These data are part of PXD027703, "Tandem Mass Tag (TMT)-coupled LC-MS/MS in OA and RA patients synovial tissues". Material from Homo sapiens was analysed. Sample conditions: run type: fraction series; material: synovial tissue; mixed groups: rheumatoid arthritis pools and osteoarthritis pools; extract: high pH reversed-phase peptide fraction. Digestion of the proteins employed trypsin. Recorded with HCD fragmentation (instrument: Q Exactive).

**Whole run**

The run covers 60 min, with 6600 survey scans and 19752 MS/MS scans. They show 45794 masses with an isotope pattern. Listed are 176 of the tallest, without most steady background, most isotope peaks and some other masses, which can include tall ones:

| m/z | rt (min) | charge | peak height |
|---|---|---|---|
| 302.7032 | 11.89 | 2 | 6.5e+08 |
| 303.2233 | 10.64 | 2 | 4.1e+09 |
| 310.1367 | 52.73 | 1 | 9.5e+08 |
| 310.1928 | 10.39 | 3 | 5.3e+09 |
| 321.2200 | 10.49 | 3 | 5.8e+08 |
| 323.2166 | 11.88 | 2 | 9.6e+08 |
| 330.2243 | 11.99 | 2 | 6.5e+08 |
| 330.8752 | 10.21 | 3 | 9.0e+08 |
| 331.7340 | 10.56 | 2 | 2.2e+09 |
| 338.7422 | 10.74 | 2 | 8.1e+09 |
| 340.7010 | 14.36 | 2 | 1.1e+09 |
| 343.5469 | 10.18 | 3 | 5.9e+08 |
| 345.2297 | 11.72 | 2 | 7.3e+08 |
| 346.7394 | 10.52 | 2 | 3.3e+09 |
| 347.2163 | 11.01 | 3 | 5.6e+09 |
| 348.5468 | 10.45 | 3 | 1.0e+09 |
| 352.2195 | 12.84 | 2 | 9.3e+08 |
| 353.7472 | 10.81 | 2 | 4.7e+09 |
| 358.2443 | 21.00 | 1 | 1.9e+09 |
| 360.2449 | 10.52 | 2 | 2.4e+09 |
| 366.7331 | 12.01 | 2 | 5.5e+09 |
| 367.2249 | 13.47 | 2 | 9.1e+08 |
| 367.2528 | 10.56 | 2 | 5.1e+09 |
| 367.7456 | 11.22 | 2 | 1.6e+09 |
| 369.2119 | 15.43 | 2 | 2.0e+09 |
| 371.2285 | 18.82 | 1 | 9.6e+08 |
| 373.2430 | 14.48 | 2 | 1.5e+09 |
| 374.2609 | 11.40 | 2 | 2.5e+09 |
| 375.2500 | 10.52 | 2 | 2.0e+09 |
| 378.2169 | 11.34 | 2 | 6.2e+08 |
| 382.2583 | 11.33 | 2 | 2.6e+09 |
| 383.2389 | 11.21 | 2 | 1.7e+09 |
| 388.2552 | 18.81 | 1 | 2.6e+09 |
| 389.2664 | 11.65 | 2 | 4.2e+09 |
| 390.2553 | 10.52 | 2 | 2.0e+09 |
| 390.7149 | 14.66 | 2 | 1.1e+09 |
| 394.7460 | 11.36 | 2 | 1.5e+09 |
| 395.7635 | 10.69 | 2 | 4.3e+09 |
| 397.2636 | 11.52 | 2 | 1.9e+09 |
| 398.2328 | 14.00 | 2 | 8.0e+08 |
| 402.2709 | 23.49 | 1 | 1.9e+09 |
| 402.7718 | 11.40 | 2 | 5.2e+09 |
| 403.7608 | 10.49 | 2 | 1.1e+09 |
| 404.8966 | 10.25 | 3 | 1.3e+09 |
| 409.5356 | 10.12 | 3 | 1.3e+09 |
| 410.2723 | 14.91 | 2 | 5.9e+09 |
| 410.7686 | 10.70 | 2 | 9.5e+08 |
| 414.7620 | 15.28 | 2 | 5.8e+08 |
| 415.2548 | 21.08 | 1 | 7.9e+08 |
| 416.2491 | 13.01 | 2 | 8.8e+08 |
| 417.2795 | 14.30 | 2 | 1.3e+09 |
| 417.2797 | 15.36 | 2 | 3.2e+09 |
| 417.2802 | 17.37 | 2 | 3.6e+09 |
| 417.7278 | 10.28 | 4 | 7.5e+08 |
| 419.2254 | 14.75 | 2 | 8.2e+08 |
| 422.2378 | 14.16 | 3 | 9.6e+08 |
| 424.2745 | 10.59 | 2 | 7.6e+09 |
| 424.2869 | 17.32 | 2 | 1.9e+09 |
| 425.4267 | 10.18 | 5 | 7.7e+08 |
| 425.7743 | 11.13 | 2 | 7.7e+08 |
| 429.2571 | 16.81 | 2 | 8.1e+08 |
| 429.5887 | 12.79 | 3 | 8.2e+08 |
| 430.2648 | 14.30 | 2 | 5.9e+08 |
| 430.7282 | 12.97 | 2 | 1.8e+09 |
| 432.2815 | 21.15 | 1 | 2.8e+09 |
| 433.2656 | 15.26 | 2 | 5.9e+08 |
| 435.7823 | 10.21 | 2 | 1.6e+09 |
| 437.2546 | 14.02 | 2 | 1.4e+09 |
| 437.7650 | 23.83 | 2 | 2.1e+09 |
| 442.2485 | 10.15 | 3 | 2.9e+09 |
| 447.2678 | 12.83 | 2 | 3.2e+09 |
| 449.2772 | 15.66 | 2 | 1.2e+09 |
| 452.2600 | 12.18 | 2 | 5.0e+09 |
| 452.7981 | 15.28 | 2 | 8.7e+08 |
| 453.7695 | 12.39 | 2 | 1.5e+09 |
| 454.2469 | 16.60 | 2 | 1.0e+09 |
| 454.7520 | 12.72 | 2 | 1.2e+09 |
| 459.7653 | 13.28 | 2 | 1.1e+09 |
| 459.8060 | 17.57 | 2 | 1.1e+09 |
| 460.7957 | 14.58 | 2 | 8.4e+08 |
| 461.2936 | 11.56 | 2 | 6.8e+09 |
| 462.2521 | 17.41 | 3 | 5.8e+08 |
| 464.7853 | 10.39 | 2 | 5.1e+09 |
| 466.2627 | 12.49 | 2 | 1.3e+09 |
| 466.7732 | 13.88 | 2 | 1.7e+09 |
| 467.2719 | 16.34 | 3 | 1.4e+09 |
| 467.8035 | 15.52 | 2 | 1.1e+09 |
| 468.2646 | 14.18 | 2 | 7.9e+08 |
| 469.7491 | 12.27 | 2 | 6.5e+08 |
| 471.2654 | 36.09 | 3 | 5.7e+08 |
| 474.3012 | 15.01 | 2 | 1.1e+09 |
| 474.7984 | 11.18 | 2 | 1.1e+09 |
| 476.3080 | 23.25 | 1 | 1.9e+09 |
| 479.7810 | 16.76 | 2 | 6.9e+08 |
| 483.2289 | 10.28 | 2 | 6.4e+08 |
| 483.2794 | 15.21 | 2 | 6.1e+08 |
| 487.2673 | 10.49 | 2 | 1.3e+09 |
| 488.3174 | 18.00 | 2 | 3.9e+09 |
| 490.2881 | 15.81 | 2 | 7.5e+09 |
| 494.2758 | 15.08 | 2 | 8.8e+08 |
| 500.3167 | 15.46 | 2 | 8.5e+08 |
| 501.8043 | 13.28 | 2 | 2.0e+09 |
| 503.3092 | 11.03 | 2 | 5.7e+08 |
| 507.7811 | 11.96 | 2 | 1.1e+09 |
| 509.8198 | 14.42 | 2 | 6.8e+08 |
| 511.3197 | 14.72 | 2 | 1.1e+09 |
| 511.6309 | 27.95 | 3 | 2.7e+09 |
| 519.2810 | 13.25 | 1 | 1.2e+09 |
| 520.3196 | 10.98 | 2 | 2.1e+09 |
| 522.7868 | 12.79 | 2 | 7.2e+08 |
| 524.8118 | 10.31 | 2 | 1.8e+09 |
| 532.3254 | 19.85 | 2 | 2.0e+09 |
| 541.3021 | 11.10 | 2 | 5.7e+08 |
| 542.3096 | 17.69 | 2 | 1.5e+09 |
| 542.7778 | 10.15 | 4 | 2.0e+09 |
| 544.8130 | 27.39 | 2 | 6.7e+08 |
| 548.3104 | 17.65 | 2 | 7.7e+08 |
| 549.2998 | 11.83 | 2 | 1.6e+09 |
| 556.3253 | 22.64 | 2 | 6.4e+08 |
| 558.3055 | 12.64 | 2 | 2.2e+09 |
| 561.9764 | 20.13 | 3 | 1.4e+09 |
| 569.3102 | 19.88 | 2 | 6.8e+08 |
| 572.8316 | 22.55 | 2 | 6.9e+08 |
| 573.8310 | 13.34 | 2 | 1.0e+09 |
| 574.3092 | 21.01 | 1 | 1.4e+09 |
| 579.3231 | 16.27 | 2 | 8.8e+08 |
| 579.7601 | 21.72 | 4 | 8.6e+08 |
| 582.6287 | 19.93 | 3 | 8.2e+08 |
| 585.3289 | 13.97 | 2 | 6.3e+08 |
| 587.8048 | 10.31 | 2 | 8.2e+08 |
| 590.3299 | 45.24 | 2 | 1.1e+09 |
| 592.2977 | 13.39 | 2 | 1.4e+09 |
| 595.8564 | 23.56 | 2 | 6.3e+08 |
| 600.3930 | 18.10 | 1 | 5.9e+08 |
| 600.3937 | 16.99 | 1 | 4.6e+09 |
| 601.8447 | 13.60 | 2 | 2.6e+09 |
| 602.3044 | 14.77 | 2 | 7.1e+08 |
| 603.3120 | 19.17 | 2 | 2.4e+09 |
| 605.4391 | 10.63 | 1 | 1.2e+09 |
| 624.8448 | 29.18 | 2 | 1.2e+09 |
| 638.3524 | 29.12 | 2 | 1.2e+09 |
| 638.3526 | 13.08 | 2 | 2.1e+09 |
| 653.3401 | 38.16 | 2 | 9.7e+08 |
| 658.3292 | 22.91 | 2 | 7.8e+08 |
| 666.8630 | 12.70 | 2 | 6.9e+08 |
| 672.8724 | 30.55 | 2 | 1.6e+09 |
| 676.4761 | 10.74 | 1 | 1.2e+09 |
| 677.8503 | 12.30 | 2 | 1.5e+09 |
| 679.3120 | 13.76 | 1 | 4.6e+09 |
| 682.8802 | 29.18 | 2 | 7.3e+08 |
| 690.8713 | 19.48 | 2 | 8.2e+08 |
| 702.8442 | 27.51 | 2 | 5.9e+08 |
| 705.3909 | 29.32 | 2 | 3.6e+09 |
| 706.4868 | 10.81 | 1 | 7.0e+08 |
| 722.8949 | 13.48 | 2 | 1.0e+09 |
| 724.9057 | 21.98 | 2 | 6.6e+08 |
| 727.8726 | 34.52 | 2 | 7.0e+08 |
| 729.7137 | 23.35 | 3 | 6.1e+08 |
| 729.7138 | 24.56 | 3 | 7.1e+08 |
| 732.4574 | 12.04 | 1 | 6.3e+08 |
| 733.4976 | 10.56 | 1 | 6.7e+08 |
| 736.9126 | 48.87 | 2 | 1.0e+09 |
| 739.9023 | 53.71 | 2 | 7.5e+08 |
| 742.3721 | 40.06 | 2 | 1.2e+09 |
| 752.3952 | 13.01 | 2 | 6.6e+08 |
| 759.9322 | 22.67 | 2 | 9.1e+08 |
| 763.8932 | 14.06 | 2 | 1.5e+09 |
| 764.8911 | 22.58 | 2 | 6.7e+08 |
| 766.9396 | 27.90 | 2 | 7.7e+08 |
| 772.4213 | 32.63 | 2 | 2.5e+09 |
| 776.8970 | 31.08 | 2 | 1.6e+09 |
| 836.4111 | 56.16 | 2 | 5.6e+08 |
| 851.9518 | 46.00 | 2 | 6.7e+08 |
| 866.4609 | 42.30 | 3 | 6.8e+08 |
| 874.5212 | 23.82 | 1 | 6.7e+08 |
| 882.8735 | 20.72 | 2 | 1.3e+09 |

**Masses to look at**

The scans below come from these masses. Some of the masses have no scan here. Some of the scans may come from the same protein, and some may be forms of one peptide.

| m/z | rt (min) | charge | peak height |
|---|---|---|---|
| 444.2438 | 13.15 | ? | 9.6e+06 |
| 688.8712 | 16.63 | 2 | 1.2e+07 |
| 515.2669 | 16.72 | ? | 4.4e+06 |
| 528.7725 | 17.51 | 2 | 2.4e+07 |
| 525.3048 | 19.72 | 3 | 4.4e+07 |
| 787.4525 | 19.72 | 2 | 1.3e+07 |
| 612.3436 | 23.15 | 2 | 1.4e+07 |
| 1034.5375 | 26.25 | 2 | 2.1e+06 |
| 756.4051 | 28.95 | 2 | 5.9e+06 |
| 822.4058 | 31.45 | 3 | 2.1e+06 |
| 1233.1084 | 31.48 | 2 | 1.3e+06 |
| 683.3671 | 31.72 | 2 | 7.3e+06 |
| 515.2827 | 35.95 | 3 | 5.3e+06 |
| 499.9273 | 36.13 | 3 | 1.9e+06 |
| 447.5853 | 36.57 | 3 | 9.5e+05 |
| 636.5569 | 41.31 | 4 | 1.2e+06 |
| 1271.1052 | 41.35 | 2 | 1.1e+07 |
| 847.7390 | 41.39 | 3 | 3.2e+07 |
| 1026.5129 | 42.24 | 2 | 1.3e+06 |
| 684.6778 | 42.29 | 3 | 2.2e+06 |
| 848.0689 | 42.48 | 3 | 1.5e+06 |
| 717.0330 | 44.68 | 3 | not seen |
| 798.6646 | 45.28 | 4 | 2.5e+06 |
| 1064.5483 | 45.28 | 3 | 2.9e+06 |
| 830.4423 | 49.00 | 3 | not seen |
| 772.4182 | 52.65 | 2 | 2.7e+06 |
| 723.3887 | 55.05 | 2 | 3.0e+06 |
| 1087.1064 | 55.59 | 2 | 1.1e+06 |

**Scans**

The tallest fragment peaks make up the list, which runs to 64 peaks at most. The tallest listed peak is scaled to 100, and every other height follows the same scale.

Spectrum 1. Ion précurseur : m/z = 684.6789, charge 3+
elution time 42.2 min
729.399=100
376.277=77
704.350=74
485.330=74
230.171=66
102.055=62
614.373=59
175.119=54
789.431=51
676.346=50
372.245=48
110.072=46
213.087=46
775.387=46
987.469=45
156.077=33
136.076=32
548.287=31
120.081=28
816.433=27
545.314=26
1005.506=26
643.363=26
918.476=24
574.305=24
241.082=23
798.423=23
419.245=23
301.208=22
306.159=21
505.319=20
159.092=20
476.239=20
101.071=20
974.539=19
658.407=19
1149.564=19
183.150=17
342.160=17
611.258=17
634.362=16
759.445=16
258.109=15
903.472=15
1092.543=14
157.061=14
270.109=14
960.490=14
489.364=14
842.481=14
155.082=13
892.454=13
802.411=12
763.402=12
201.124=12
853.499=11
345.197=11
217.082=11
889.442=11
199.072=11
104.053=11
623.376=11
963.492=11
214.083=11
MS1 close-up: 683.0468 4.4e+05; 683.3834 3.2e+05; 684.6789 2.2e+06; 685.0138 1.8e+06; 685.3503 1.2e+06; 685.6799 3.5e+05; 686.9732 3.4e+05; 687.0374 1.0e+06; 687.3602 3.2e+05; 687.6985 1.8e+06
Possible sequences:
  [+229.1629]-AALEDSSGSSELQEIMR | confident
From: Epidermal growth factor receptor kinase substrate 8 (EPS8, Q12929)
Peak labels: imm(Q) = 101.071, imm(E) = 102.055, imm(M) = 104.053, y1 = 175.119, cleaved tag = 230.171, b1 = 301.208, y2 = 306.159, b2 = 372.245, y3 = 419.245, b3 = 485.330, y4 = 548.287, b4 = 614.373, y5 = 676.346, b5 = 729.399, y6 = 789.431, b6-18 = 798.423, b6 = 816.433, b7 = 903.472, y7 = 918.476, b8 = 960.490, y8 = 1005.506, y9 = 1092.543, y10 = 1149.564

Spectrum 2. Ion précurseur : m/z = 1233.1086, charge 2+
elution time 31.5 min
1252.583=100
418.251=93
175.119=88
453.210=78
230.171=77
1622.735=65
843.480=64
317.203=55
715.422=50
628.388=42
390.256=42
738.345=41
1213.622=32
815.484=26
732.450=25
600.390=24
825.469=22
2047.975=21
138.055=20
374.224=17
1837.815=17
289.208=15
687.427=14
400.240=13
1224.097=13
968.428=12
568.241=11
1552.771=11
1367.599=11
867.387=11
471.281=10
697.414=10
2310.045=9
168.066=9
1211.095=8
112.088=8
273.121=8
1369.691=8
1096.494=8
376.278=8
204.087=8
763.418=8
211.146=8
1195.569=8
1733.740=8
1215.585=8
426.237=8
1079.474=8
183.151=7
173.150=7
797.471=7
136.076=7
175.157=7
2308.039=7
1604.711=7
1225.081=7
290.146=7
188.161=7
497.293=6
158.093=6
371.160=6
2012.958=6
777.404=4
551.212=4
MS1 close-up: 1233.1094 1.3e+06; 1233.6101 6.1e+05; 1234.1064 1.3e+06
Possible sequences:
  [+229.1629]-STPLSQPSAN[+0.9840]GVQTEGLDYDR | confident
From: Protein enabled homolog (ENAH, Q8N8S7)
Peak labels: imm(R-17) = 112.088, imm(Y) = 136.076, y1-17 = 158.093, y1 = 175.119, internal PL-28 = 183.151, internal PL = 211.146, cleaved tag = 230.171, y2-17 = 273.121, a1 = 289.208, y2 = 290.146, b1 = 317.203, internal PSAN[+0.9840] = 371.160, a2 = 390.256, b2-18 = 400.240, b2 = 418.251, internal PLSQ = 426.237, y3 = 453.210, b3-18 = 497.293, y4-17 = 551.212, y4 = 568.241, a4 = 600.390, b4 = 628.388, a5 = 687.427, b5-18 = 697.414, b5 = 715.422, y6 = 738.345, a6 = 815.484, b6-18 = 825.469, b6 = 843.480, y7 = 867.387, y8 = 968.428, y9-17 = 1079.474, y9 = 1096.494, y10 = 1195.569, b10 = 1213.622, parent-18^2+ = 1224.097, y11 = 1252.583, y12 = 1367.599, y15-18 = 1604.711, y15 = 1622.735, y17 = 1837.815, y19 = 2047.975

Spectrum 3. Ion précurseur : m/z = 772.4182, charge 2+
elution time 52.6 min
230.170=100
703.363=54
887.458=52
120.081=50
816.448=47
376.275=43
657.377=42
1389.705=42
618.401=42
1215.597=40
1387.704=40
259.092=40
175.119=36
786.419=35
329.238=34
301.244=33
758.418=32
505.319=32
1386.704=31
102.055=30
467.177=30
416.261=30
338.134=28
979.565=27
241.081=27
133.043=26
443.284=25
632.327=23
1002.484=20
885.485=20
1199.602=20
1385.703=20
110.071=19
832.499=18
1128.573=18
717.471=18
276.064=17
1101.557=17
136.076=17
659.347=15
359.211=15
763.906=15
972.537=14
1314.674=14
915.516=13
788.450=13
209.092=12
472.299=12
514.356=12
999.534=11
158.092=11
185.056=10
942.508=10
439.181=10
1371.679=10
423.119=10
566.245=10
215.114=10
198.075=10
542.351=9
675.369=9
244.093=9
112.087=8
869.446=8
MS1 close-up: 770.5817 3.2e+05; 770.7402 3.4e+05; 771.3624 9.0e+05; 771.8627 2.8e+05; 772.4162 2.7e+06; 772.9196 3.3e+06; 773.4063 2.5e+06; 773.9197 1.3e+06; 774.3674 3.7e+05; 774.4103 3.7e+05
Possible sequences:
  [+229.1629]-VNVDEVGGEALGR | confident
From: Hemoglobin subunit beta (HBB, P68871) (or a close relative)
Peak labels: imm(E) = 102.055, imm(R-17) = 112.087, y1-17 = 158.092, y1 = 175.119, y2-17 = 215.114, cleaved tag = 230.170, internal GGE = 244.093, a1 = 301.244, b1 = 329.238, y4 = 416.261, b2 = 443.284, a3 = 514.356, b3 = 542.351, b4 = 657.377, y7 = 659.347, y8 = 758.418, parent-17^2+ = 763.906, b5 = 786.419, y9-18 = 869.446, b6 = 885.485, y9 = 887.458, b7 = 942.508, b8 = 999.534, y10 = 1002.484, y11 = 1101.557, b9 = 1128.573, b10 = 1199.602, y12 = 1215.597

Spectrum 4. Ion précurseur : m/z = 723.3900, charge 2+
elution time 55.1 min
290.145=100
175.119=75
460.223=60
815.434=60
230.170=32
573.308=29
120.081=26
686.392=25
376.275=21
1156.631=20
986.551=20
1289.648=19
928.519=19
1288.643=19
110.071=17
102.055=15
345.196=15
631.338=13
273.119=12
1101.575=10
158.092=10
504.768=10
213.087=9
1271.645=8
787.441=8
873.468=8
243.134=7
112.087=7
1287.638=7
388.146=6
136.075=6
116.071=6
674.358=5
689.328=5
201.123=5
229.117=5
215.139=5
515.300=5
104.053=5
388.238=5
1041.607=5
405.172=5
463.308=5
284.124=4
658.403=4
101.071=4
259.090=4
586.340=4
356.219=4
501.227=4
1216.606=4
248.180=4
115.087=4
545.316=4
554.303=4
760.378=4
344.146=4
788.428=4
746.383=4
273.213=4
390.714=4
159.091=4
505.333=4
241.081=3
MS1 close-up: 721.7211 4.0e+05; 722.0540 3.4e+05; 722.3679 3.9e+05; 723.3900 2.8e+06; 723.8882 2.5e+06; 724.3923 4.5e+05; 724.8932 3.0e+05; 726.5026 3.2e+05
Possible sequences:
  [+229.1629]-DDILEILDDR | confident
From: Epidermal growth factor receptor kinase substrate 8 (EPS8, Q12929)
Peak labels: imm(E) = 102.055, imm(R-17) = 112.087, y1-17 = 158.092, y1 = 175.119, internal DI-28 = 201.123, internal LE-28 = 215.139, internal DI = 229.117, cleaved tag = 230.170, internal LE = 243.134, y2-17 = 273.119, y2 = 290.145, internal LDD = 344.146, b1 = 345.196, internal ILE = 356.219, y3-17 = 388.146, y3 = 405.172, b2 = 460.223, y4-17 = 501.227, a3 = 545.316, b3 = 573.308, y5 = 631.338, b4 = 686.392, y6 = 760.378, a5 = 787.441, b5 = 815.434, y7 = 873.468, b6 = 928.519, y8 = 986.551, b7 = 1041.607, y9 = 1101.575, b8 = 1156.631, b9 = 1271.645

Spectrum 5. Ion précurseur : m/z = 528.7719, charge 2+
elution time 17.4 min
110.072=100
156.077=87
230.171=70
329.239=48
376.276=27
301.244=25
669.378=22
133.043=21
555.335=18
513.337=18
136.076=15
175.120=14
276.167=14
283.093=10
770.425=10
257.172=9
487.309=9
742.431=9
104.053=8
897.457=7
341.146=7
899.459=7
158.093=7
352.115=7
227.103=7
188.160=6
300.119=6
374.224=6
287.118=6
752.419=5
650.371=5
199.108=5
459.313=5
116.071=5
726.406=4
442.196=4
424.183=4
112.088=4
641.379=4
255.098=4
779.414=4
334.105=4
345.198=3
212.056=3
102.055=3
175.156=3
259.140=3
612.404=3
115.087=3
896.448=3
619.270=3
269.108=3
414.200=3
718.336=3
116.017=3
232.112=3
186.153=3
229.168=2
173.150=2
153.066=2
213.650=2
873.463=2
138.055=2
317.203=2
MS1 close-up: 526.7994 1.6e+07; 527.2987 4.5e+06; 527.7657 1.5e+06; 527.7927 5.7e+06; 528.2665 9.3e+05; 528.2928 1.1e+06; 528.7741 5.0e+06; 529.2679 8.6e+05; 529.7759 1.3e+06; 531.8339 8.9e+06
Possible sequences:
  [+229.1629]-VPENTMH | fairly confident
From: Alpha-actinin-1 (ACTN1, P12814)
Peak labels: imm(E) = 102.055, imm(M) = 104.053, imm(H) = 110.072, y1 = 156.077, internal PE-28 = 199.108, internal PE = 227.103, cleaved tag = 230.171, y2-18 = 269.108, y2 = 287.118, a1 = 301.244, b1 = 329.239, internal PEN = 341.146, internal PENT = 442.196, b3 = 555.335, a4 = 641.379, b4 = 669.378, a5 = 742.431, b5-18 = 752.419, b5 = 770.425

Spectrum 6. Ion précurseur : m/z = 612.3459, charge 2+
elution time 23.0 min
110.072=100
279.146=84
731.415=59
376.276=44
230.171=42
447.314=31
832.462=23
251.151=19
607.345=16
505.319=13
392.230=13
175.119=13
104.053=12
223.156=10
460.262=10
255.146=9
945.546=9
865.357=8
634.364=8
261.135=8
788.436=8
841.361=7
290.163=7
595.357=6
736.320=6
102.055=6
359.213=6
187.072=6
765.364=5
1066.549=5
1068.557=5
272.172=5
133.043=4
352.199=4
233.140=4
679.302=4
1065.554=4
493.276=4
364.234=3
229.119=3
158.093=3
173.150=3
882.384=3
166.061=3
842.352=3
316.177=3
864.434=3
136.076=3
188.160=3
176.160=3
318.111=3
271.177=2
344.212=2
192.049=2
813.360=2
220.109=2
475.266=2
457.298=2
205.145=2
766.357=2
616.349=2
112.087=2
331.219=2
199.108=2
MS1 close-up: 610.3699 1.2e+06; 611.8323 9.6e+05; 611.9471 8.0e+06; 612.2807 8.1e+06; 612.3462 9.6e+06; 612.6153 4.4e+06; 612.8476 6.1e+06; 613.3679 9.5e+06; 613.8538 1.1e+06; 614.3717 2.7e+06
Possible sequences:
  [+42.0106]-VHLTPEEK[+229.1629] | confident
From: Hemoglobin subunit beta (HBB, P68871) (or a close relative)
Peak labels: imm(E) = 102.055, imm(H) = 110.072, internal TP = 199.108, cleaved tag = 230.171, a2 = 251.151, b2-18 = 261.135, b2 = 279.146, internal HLT = 352.199, a3 = 364.234, y1 = 376.276, b3 = 392.230, b4-18 = 475.266, b4 = 493.276, y2 = 505.319, y3-18 = 616.349, y3 = 634.364, y4 = 731.415, y5 = 832.462, y6 = 945.546

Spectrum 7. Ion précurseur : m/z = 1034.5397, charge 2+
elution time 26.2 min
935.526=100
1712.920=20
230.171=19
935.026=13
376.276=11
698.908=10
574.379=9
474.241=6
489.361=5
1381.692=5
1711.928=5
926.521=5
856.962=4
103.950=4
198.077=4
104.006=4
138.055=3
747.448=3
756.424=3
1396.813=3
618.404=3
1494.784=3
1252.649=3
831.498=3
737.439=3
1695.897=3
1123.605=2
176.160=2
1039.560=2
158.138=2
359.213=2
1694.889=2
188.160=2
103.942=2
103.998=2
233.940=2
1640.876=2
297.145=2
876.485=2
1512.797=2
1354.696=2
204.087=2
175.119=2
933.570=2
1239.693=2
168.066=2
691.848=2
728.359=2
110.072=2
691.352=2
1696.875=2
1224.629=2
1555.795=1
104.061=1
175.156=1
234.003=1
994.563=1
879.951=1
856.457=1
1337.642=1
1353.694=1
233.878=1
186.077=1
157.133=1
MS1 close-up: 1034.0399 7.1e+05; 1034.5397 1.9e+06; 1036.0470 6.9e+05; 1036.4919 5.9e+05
Possible sequences: no confident match

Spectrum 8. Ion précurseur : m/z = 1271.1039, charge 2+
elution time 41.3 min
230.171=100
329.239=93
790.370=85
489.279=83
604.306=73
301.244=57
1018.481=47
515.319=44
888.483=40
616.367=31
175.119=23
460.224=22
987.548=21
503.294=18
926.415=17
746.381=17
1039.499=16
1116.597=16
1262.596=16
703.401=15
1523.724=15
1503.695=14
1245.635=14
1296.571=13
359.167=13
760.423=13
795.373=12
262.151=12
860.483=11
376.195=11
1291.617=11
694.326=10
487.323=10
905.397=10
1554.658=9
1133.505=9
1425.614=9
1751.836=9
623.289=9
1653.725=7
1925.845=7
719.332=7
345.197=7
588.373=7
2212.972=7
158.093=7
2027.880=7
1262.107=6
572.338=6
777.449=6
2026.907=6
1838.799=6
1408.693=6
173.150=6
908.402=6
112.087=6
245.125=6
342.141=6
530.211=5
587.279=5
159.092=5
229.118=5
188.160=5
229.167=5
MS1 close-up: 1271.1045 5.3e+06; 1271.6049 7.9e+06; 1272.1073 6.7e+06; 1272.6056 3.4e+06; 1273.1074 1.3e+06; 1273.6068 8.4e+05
Possible sequences:
  [+229.1629]-VWTSGQVEEYDLDADDINSR | confident
From: Aquaporin-1 (AQP1, P29972)
Peak labels: imm(R-17) = 112.087, y1-17 = 158.093, imm(W) = 159.092, y1 = 175.119, internal VE = 229.118, cleaved tag = 230.171, y2-17 = 245.125, y2 = 262.151, a1 = 301.244, b1 = 329.239, y3-17 = 359.167, y3 = 376.195, a2 = 487.323, y4 = 489.279, b2 = 515.319, y5-17 = 587.279, a3 = 588.373, y5 = 604.306, b3 = 616.367, b4 = 703.401, y6 = 719.332, b5 = 760.423, y7 = 790.370, a6 = 860.483, b6 = 888.483, y8 = 905.397, b7 = 987.548, y9 = 1018.481, b8 = 1116.597, y10 = 1133.505, b9 = 1245.635, parent-18^2+ = 1262.107, parent-17^2+ = 1262.596, y11 = 1296.571, b10 = 1408.693, y12 = 1425.614, b11 = 1523.724, y13 = 1554.658, y14 = 1653.725, b13 = 1751.836, y16 = 1838.799, y17 = 1925.845, y19 = 2212.972

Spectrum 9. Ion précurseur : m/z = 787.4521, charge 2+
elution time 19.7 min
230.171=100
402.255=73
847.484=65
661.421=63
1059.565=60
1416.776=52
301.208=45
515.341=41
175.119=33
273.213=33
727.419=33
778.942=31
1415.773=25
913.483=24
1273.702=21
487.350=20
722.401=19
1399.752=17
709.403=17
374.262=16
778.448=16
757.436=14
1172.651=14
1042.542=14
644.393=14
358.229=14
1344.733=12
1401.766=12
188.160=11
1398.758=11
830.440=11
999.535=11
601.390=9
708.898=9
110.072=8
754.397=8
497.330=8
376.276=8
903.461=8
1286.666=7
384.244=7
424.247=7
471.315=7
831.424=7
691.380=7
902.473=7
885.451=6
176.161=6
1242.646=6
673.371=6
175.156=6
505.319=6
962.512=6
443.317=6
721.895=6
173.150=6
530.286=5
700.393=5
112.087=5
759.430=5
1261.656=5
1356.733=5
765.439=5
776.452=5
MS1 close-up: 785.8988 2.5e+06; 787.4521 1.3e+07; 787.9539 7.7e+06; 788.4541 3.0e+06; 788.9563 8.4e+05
Possible sequences:
  [+229.1629]-ATLPDADK[+229.1629]ER | confident
From: Alpha-actinin-1 (ACTN1, P12814)
Peak labels: imm(R-17) = 112.087, y1 = 175.119, cleaved tag = 230.171, a1 = 273.213, b1 = 301.208, a2 = 374.262, b2-18 = 384.244, b2 = 402.255, y5^2+ = 424.247, a3 = 487.350, b3-18 = 497.330, b3 = 515.341, y7^2+ = 530.286, y3-17 = 644.393, y3 = 661.421, internal ADK[+229.1629]E = 673.371, b9^2+ = 700.393, b5-18 = 709.403, b5 = 727.419, y4 = 776.452, parent-18^2+ = 778.448, parent-17^2+ = 778.942, y5 = 847.484, internal PDADK[+229.1629]E = 885.451, b7 = 913.483, y6 = 962.512, y7-17 = 1042.542, y7 = 1059.565, y8 = 1172.651, y9 = 1273.702

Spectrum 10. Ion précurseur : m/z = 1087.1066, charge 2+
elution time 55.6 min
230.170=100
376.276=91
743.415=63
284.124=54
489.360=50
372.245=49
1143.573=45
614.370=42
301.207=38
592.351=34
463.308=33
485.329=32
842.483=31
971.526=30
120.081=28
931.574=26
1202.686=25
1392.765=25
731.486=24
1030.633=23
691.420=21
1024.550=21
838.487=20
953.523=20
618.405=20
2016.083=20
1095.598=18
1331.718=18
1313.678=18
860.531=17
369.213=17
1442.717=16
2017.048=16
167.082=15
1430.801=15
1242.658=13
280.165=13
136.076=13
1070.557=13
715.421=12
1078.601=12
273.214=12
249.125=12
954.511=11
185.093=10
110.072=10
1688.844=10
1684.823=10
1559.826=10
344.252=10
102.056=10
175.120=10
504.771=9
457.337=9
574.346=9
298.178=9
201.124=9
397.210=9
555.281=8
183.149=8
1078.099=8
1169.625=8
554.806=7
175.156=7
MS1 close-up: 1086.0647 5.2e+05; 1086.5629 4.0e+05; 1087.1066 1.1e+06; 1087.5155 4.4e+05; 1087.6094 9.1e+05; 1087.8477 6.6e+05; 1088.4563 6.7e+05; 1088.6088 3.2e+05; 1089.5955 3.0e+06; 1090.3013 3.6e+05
Possible sequences:
  [+229.1629]-AALEEVEGDVAELELK[+229.1629] | confident
From: Arf-GAP with coiled-coil, ANK repeat and PH domain-containing protein 2 (ACAP2, Q15057)
Peak labels: imm(E) = 102.056, cleaved tag = 230.170, a1 = 273.214, b1 = 301.207, a2 = 344.252, b2 = 372.245, y1 = 376.276, a3 = 457.337, b3 = 485.329, y2 = 489.360, b4 = 614.370, y3 = 618.405, a5 = 715.421, y4 = 731.486, b5 = 743.415, b6 = 842.483, y5 = 860.531, y6 = 931.574, b7-18 = 953.523, b7 = 971.526, y7 = 1030.633, parent-18^2+ = 1078.099, parent-17^2+ = 1078.601, b9 = 1143.573, y9 = 1202.686, b11 = 1313.678, y10 = 1331.718, y11 = 1430.801, b12 = 1442.717, y12 = 1559.826

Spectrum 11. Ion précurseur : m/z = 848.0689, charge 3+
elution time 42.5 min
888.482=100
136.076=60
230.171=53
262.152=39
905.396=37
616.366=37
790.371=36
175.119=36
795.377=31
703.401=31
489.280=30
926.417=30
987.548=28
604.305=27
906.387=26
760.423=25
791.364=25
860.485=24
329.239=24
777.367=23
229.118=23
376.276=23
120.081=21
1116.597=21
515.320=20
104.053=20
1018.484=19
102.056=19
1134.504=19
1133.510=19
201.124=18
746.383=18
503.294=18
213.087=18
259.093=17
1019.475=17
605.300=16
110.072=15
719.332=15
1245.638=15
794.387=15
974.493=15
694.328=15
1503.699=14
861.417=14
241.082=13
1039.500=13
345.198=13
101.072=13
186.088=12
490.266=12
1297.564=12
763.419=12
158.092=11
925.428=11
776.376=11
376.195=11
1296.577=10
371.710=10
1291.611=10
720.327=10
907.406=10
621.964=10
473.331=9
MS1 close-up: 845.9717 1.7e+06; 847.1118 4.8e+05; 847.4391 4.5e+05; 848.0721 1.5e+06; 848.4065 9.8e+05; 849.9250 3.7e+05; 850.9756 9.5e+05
Possible sequences:
  [+229.1629]-VWTSGQVEEYDLDADDINSR via the M+1 peak | fairly confident
From: Aquaporin-1 (AQP1, P29972)
Peak labels: imm(Q) = 101.072, imm(E) = 102.056, imm(Y) = 136.076, y1-17 = 158.092, y1 = 175.119, internal GQ = 186.088, internal VE-28 = 201.124, internal VE = 229.118, cleaved tag = 230.171, internal EE-18 = 241.082, internal EE = 259.093, y2 = 262.152, b1 = 329.239, y3 = 376.195, y4 = 489.280, b2 = 515.320, y5 = 604.305, b3 = 616.366, b4 = 703.401, y6 = 719.332, b5 = 760.423, y7 = 790.371, a6 = 860.485, b6 = 888.482, y8 = 905.396, b7 = 987.548, y9 = 1018.484, b8 = 1116.597, y10 = 1133.510, y10 isotope = 1134.504, b9 = 1245.638, y11 = 1296.577

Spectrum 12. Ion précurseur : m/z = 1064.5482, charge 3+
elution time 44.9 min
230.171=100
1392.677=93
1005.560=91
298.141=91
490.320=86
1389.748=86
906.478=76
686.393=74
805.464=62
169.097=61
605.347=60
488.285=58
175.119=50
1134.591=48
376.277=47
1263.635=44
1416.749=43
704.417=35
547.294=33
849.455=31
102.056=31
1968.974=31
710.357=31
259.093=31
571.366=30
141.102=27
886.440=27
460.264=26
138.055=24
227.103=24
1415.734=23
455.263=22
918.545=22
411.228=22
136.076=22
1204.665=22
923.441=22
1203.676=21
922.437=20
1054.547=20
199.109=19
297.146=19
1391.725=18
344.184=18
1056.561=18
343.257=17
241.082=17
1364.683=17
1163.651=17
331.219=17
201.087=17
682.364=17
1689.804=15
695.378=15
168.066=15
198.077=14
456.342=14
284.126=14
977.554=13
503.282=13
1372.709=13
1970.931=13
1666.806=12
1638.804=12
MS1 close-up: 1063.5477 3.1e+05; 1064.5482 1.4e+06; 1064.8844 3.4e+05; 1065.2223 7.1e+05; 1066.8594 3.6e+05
Possible sequences:
  [+229.1629]-LIDDYGVEEEPAELPEGTSLTVDNK[+229.1629] | confident
From: Transcriptional activator protein Pur-alpha (PURA, Q00577)
Peak labels: imm(E) = 102.056, imm(Y) = 136.076, internal PA-28 = 141.102, internal PA = 169.097, internal EP-28 = 199.109, internal AE = 201.087, internal EP = 227.103, cleaved tag = 230.171, internal EE-18 = 241.082, internal EE = 259.093, internal PEG = 284.126, internal EPA = 298.141, b1 = 343.257, y1 = 376.277, internal PAEL = 411.228, b2 = 456.342, y2 = 490.320, b3 = 571.366, y3 = 605.347, b4 = 686.393, y11^2+ = 695.378, y4 = 704.417, y5 = 805.464, b5 = 849.455, b6 = 906.478, y6 = 918.545, b8 = 1134.591, y9 = 1163.651, b9 = 1263.635, a10 = 1364.683, y11-17 = 1372.709, y11 = 1389.748, b10 = 1392.677, b13 = 1689.804

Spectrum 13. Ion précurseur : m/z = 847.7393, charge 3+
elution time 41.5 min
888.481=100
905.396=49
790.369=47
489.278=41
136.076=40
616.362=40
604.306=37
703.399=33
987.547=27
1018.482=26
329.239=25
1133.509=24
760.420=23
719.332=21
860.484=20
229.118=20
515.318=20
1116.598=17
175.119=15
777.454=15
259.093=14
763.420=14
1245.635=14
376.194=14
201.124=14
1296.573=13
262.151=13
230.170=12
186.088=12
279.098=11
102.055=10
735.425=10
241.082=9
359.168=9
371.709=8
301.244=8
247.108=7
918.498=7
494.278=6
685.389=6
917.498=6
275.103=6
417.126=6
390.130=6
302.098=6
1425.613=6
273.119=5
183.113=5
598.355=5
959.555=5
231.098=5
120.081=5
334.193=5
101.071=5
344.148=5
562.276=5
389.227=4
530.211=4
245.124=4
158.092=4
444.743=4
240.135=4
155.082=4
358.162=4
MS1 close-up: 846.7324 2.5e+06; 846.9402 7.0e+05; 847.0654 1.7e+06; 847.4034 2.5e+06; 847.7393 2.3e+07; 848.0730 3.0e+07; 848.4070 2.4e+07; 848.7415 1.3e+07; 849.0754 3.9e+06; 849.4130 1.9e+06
The same neutral mass as scan 8, in a different charge state and at about the same time. The peaks in common include that scan's y5, y6, y7, y8, y9, y10, y11 and y12.
Possible sequences:
  [+229.1629]-VWTSGQVEEYDLDADDINSR | confident
From: Aquaporin-1 (AQP1, P29972)
Peak labels: imm(Q) = 101.071, imm(E) = 102.055, imm(Y) = 136.076, y1-17 = 158.092, y1 = 175.119, internal GQ = 186.088, internal VE-28 = 201.124, internal VE = 229.118, cleaved tag = 230.170, internal EE-28 = 231.098, internal EE-18 = 241.082, y2-17 = 245.124, internal EE = 259.093, y2 = 262.151, internal SGQ = 273.119, internal YD = 279.098, a1 = 301.244, internal DAD = 302.098, b1 = 329.239, internal DLD = 344.148, internal VEE = 358.162, y3-17 = 359.168, y3 = 376.194, internal DADD = 417.126, y4 = 489.278, b2 = 515.318, b3-18 = 598.355, y5 = 604.306, b3 = 616.362, b4-18 = 685.389, b4 = 703.399, y6 = 719.332, b5 = 760.420, y7 = 790.369, a6 = 860.484, b6 = 888.481, y8 = 905.396, a7 = 959.555, b7 = 987.547, y9 = 1018.482, b8 = 1116.598, y10 = 1133.509, b9 = 1245.635, y11 = 1296.573, y12 = 1425.613

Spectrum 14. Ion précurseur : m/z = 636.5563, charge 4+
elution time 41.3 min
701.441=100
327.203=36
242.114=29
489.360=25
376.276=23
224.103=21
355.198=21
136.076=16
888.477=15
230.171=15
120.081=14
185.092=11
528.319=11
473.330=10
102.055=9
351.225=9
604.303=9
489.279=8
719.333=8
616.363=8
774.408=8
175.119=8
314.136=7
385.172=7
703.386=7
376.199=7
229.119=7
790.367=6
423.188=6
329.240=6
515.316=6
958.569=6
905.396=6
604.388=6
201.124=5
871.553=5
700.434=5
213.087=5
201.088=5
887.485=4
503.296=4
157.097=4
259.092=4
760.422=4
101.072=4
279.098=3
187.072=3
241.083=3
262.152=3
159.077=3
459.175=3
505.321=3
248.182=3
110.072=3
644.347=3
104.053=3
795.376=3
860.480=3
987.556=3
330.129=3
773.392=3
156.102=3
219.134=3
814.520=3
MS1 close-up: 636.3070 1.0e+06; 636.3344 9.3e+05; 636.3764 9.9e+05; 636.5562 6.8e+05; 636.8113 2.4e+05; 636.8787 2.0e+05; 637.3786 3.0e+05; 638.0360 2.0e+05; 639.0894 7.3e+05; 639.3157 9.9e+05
Possible sequences:
  [+229.1629]-VWTSGQVEEYDLDADDINSR via the M+2 peak | confident
From: Aquaporin-1 (AQP1, P29972)
Peak labels: imm(Q) = 101.072, imm(E) = 102.055, imm(Y) = 136.076, y1 = 175.119, cleaved tag = 230.171, y2 = 262.152, b1 = 329.240, y3 = 376.199, y4 = 489.279, b2 = 515.316, y5 = 604.303, b3 = 616.363, b4 = 703.386, y6 = 719.333, b5 = 760.422, y7 = 790.367, a6 = 860.480, b6 = 888.477, y8 = 905.396, b7 = 987.556

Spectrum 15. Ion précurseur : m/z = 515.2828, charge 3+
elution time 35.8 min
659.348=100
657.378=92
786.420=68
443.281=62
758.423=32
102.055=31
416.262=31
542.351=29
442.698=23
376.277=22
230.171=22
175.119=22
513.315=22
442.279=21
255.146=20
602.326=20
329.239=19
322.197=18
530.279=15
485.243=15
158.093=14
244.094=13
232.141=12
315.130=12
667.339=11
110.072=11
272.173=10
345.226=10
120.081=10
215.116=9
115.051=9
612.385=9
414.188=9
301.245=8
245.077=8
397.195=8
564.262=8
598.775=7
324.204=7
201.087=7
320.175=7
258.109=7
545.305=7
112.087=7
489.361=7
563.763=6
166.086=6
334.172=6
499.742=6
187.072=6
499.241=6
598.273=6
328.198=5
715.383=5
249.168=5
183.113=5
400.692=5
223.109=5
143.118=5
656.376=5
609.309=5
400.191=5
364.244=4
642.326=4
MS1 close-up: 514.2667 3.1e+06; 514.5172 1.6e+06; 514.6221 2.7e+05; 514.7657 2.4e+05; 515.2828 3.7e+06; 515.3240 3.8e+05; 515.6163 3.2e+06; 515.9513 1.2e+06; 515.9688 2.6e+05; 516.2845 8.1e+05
Same neutral mass as scan 3, at another charge, but 17 min earlier. Shared peaks include scan 3's b2, b3, b4, b5, y1, y4, y7 and y8.
Possible sequences:
  [+229.1629]-VNVDEVGGEALGR | confident
From: Hemoglobin subunit beta (HBB, P68871) (or a close relative)
Peak labels: imm(E) = 102.055, imm(R-17) = 112.087, internal GG = 115.051, y1-17 = 158.093, y1 = 175.119, internal GE = 187.072, internal EA = 201.087, y2-17 = 215.116, cleaved tag = 230.171, y2 = 232.141, internal GGE = 244.094, internal DE = 245.077, internal GEA = 258.109, a1 = 301.245, internal GGEA = 315.130, y3-17 = 328.198, b1 = 329.239, y3 = 345.226, y4 = 416.262, b2 = 443.281, b3 = 542.351, y5 = 545.305, y6 = 602.326, y7-17 = 642.326, b4 = 657.378, y7 = 659.348, y8 = 758.423, b5 = 786.420
Probable second peptide in the scan: [+229.1629]-GQDHC[+57.0215]GIESEVVAGIPR/4 at m/z 514.02, with y2 = 272.173, y4 = 442.279, y5 = 513.315, b3 = 530.279, y6 = 612.385, b4 = 667.339

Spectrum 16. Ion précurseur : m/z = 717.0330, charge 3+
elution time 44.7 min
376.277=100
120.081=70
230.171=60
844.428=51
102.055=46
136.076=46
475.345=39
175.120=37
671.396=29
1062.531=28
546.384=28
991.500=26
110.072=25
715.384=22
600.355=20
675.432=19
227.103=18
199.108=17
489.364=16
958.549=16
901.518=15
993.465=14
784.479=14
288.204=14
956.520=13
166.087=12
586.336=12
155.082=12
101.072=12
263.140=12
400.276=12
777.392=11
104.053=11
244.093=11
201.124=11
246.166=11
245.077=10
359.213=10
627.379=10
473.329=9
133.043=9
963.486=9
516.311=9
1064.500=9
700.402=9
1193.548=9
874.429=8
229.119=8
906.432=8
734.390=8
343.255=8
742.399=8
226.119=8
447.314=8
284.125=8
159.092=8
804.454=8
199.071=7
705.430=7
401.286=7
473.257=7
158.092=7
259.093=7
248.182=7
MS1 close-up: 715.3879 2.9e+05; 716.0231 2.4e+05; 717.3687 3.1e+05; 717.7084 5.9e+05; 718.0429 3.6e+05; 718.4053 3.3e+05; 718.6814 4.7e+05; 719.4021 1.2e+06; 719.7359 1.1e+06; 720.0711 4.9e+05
Possible sequences:
  [+229.1629]-LQEALGDEASEC[+57.0215]SELLR | fairly confident
From: TBC1 domain family member 2A (TBC1D2, Q9BYX2)
Peak labels: imm(Q) = 101.072, imm(E) = 102.055, imm(C(cam)) = 133.043, y1-17 = 158.092, y1 = 175.120, cleaved tag = 230.171, y2 = 288.204, b1 = 343.255, y3 = 401.286, b3 = 600.355, b4 = 671.396, y6 = 777.392, b5 = 784.479, y7 = 906.432, b7 = 956.520, y8 = 993.465, y9 = 1064.500, y10 = 1193.548
Probable second peptide in the scan: [+229.1629]-ENIEEFAMGPEEAVK[+229.1629]/3 at m/z 717.71, with y1 = 376.277, b2 = 473.257, y2 = 475.345, y3 = 546.384, b3 = 586.336, b4 = 715.384, b5 = 844.428, y6 = 901.518, b6 = 991.500, b7 = 1062.531

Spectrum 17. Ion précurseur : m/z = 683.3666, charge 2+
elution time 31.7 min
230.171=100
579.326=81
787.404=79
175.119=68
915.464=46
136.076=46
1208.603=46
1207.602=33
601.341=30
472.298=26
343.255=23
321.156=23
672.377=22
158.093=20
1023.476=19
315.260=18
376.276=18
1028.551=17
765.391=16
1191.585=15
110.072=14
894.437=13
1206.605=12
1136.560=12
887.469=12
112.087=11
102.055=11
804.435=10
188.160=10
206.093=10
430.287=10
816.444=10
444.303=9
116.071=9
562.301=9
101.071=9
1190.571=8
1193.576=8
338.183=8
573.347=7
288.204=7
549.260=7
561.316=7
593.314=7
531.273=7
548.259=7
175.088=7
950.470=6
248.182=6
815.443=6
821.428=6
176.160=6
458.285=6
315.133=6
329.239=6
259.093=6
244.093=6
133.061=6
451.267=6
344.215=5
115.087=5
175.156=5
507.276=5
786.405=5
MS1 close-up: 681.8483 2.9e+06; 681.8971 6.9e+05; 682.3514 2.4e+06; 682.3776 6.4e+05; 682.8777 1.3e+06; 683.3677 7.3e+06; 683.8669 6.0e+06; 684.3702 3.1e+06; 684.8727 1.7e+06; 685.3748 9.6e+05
Possible sequences:
  [+229.1629]-LEEADQLYR | confident
From: Protein O-mannosyl-transferase TMTC3 (TMTC3, Q6ZXV5)
Peak labels: imm(Q) = 101.071, imm(E) = 102.055, imm(R-17) = 112.087, imm(Y) = 136.076, y1-17 = 158.093, y1 = 175.119, cleaved tag = 230.171, internal DQ = 244.093, internal EE = 259.093, internal ADQ = 315.133, a1 = 315.260, y2-17 = 321.156, y2 = 338.183, b1 = 343.255, a2 = 444.303, y3 = 451.267, b2 = 472.298, y4-18 = 561.316, y4-17 = 562.301, a3 = 573.347, y4 = 579.326, b3 = 601.341, b4 = 672.377, y6 = 765.391, b5 = 787.404, a6 = 887.469, y7 = 894.437, b6 = 915.464, y8 = 1023.476, b7 = 1028.551

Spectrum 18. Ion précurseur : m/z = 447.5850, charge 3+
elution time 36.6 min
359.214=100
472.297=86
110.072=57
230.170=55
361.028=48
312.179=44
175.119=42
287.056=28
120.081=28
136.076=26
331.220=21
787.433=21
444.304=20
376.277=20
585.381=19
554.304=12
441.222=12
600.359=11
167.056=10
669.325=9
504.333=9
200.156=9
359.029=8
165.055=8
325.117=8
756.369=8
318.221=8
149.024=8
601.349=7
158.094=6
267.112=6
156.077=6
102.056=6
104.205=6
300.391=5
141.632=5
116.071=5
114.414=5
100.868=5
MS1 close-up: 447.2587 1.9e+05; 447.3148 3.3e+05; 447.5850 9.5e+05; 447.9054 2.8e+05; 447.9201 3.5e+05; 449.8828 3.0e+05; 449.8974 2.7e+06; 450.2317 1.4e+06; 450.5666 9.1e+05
Possible sequences:
  [+229.1629]-ELISDLEHR | confident
From: Tripartite motif-containing protein 5 (TRIM5, Q9C035)
Peak labels: imm(E) = 102.056, imm(H) = 110.072, y1-17 = 158.094, y1 = 175.119, cleaved tag = 230.170, y2 = 312.179, a1 = 331.220, b1 = 359.214, y3 = 441.222, a2 = 444.304, b2 = 472.297, y4 = 554.304, b3 = 585.381, y5 = 669.325, y6 = 756.369, b5 = 787.433

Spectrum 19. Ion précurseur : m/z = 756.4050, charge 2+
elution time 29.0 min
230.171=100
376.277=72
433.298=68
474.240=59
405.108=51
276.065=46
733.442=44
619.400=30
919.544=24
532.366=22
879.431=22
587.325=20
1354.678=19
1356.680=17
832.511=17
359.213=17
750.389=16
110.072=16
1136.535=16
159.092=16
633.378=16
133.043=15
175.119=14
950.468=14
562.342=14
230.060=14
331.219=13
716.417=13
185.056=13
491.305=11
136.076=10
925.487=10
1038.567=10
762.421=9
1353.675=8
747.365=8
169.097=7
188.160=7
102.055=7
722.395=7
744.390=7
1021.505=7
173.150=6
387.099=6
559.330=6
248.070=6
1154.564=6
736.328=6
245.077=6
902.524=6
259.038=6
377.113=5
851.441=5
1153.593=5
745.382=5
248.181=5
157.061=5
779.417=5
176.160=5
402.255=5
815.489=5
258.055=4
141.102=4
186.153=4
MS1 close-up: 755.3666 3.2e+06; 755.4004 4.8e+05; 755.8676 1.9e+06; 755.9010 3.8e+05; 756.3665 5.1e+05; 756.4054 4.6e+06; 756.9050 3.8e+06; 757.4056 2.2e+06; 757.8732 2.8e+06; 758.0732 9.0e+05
Possible sequences:
  [+229.1629]-EDLYEAADK[+229.1629] | confident
From: Prostaglandin E synthase 2 (PTGES2, Q9H7Z7)
Peak labels: imm(E) = 102.055, imm(Y) = 136.076, cleaved tag = 230.171, a1 = 331.219, b1 = 359.213, y1 = 376.277, b2 = 474.240, y2 = 491.305, a3 = 559.330, y3 = 562.342, b3 = 587.325, y4 = 633.378, a4 = 722.395, b4 = 750.389, y5 = 762.421, a5 = 851.441, b5 = 879.431, y6 = 925.487, b6 = 950.468, b7 = 1021.505, y7 = 1038.567, b8 = 1136.535, y8 = 1153.593

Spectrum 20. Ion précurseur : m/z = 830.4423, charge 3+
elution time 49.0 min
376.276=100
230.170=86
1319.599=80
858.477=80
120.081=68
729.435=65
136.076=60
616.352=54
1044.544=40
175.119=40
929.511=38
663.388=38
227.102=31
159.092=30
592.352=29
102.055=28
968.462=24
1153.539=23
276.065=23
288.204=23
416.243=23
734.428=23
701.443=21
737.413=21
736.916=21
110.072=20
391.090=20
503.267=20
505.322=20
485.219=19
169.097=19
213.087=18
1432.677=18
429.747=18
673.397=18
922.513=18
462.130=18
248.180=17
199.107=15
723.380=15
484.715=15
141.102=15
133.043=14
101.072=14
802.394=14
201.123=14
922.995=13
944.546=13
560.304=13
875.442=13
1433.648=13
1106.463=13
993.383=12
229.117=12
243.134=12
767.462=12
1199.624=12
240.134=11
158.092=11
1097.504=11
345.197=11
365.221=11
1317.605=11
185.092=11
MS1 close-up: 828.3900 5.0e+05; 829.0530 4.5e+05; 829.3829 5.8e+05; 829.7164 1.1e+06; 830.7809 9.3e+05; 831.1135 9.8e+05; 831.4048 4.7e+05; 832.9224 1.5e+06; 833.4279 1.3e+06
Possible sequences:
  [+229.1629]-EGSILEADC[+57.0215]DILIPAASEK[+229.1629] | confident
From: Glutamate dehydrogenase 1, mitochondrial (GLUD1, P00367)
Peak labels: imm(E) = 102.055, imm(C(cam)) = 133.043, cleaved tag = 230.170, internal PAA = 240.134, y1 = 376.276, internal DC[+57.0215]D = 391.090, y6^2+ = 416.243, internal ADC[+57.0215]D = 462.130, b3 = 503.267, y2 = 505.322, y3 = 592.352, b4 = 616.352, y4 = 663.388, a5 = 701.443, b5 = 729.435, y5 = 734.428, b6 = 858.477, b7 = 929.511, b8 = 1044.544, b10 = 1319.599, b11 = 1432.677

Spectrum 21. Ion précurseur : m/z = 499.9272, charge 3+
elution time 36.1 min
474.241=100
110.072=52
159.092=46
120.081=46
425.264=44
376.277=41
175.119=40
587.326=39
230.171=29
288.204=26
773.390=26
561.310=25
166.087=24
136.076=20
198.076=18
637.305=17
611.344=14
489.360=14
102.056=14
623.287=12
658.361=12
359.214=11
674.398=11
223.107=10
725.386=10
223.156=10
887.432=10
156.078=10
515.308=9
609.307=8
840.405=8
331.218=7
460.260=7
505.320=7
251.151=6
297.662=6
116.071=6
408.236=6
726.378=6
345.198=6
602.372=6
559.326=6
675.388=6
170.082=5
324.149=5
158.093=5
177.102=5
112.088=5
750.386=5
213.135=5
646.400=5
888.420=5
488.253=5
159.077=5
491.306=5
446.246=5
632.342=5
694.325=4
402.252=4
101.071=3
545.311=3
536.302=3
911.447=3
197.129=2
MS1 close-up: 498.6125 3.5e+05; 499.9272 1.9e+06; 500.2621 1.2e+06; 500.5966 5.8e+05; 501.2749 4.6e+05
Possible sequences:
  [+229.1629]-EDLADNWHIR | confident
From: Chitobiosyldiphosphodolichol beta-mannosyltransferase (ALG1, Q9BT22)
Peak labels: imm(E) = 102.056, imm(H) = 110.072, imm(R-17) = 112.088, y1-17 = 158.093, imm(W) = 159.092, y1 = 175.119, y3^2+ = 213.135, internal HI-28 = 223.156, cleaved tag = 230.171, internal HI = 251.151, y2 = 288.204, y4-17^2+ = 297.662, internal WH = 324.149, a1 = 331.218, b1 = 359.214, y3-17 = 408.236, y3 = 425.264, a2 = 446.246, b2 = 474.241, a3 = 559.326, b3 = 587.326, y4 = 611.344, b4 = 658.361, y5 = 725.386, b5 = 773.390, y6 = 840.405, b6 = 887.432, y7 = 911.447

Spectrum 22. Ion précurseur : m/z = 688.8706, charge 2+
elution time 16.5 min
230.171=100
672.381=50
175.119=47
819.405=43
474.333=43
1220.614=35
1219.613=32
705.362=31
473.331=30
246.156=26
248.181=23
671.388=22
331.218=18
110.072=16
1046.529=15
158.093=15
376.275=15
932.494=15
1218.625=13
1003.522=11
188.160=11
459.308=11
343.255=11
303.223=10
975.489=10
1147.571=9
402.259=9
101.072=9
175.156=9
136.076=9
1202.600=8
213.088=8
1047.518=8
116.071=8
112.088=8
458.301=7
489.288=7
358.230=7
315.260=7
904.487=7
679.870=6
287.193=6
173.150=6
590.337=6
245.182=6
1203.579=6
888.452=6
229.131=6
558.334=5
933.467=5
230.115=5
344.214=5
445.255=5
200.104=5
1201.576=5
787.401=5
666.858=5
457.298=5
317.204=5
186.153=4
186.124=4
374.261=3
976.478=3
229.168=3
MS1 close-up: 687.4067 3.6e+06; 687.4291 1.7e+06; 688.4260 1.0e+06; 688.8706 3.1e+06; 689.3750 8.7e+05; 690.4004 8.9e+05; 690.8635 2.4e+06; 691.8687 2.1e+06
Possible sequences:
  [+229.1629]-TASTN[+0.9840]NIAQAR | confident
From: Guanine nucleotide-binding protein G(I)/G(S)/G(O) subunit gamma-12 (GNG12, Q9UBI6)
Peak labels: imm(Q) = 101.072, imm(R-17) = 112.088, y1-17 = 158.093, y1 = 175.119, internal AQ = 200.104, y2-17 = 229.131, cleaved tag = 230.171, y2 = 246.156, a1 = 303.223, b1 = 331.218, a2 = 374.261, b2 = 402.259, y4 = 445.255, b3 = 489.288, y5 = 558.334, b4 = 590.337, y6 = 672.381, parent-18^2+ = 679.870, b5 = 705.362, y7 = 787.401, b6 = 819.405, y8 = 888.452, b7 = 932.494, y9 = 975.489, b8 = 1003.522, y10 = 1046.529, b10 = 1202.600

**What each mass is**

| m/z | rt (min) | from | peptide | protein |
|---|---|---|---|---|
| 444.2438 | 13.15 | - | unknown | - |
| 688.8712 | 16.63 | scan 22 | [+229.1629]-TASTN[+0.9840]NIAQAR | GNG12 |
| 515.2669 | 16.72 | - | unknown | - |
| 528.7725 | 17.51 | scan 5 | [+229.1629]-VPENTMH | ACTN1 |
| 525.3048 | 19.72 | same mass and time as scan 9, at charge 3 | [+229.1629]-ATLPDADK[+229.1629]ER | ACTN1 |
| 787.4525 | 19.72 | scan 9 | [+229.1629]-ATLPDADK[+229.1629]ER | ACTN1 |
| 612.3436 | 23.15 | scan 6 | [+42.0106]-VHLTPEEK[+229.1629] | HBB (or a close relative) |
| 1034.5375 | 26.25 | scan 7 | unknown | - |
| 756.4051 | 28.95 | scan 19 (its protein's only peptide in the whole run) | [+229.1629]-EDLYEAADK[+229.1629] | PTGES2 (rests on one peptide) |
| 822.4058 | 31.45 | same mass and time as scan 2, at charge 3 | [+229.1629]-STPLSQPSAN[+0.9840]GVQTEGLDYDR | ENAH |
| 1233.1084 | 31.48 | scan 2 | [+229.1629]-STPLSQPSAN[+0.9840]GVQTEGLDYDR | ENAH |
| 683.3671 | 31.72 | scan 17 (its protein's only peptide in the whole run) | [+229.1629]-LEEADQLYR | TMTC3 (rests on one peptide) |
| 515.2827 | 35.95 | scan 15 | [+229.1629]-VNVDEVGGEALGR | HBB (or a close relative) |
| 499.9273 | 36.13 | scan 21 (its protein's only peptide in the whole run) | [+229.1629]-EDLADNWHIR | ALG1 (rests on one peptide) |
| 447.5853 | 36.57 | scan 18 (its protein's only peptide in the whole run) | [+229.1629]-ELISDLEHR | TRIM5 (rests on one peptide) |
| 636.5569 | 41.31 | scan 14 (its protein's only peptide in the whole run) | [+229.1629]-VWTSGQVEEYDLDADDINSR via the M+2 peak | AQP1 (rests on one peptide) |
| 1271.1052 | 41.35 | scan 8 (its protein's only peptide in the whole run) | [+229.1629]-VWTSGQVEEYDLDADDINSR | AQP1 (rests on one peptide) |
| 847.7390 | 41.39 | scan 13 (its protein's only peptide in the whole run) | [+229.1629]-VWTSGQVEEYDLDADDINSR | AQP1 (rests on one peptide) |
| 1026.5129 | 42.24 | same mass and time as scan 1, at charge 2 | [+229.1629]-AALEDSSGSSELQEIMR | EPS8 |
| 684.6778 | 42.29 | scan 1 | [+229.1629]-AALEDSSGSSELQEIMR | EPS8 |
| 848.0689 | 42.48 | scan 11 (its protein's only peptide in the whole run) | [+229.1629]-VWTSGQVEEYDLDADDINSR via the M+1 peak | AQP1 (rests on one peptide) |
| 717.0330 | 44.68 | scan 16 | [+229.1629]-LQEALGDEASEC[+57.0215]SELLR | TBC1D2 |
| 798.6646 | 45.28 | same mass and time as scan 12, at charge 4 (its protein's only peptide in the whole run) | [+229.1629]-LIDDYGVEEEPAELPEGTSLTVDNK[+229.1629] | PURA (rests on one peptide) |
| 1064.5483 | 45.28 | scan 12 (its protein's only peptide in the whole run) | [+229.1629]-LIDDYGVEEEPAELPEGTSLTVDNK[+229.1629] | PURA (rests on one peptide) |
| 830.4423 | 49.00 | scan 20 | [+229.1629]-EGSILEADC[+57.0215]DILIPAASEK[+229.1629] | GLUD1 |
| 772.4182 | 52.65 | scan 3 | [+229.1629]-VNVDEVGGEALGR | HBB (or a close relative) |
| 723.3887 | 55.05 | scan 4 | [+229.1629]-DDILEILDDR | EPS8 |
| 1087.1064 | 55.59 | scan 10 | [+229.1629]-AALEEVEGDVAELELK[+229.1629] | ACAP2 |

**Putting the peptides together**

- Scans 1 and 4: 2 peptides of Epidermal growth factor receptor kinase substrate 8 (EPS8, Q12929). These scans cover residues 555-564 and 782-798 of its 822 residues.
- Scans 3, 6 and 15: 2 peptides of Hemoglobin subunit beta (HBB, P68871). These scans cover residues 2-9 and 19-31 of its 147 residues. 1 of the peptides could also come from a close relative.
- Scans 5 and 9: 2 peptides of Alpha-actinin-1 (ACTN1, P12814). These scans cover residues 301-307 and 556-565 of its 892 residues.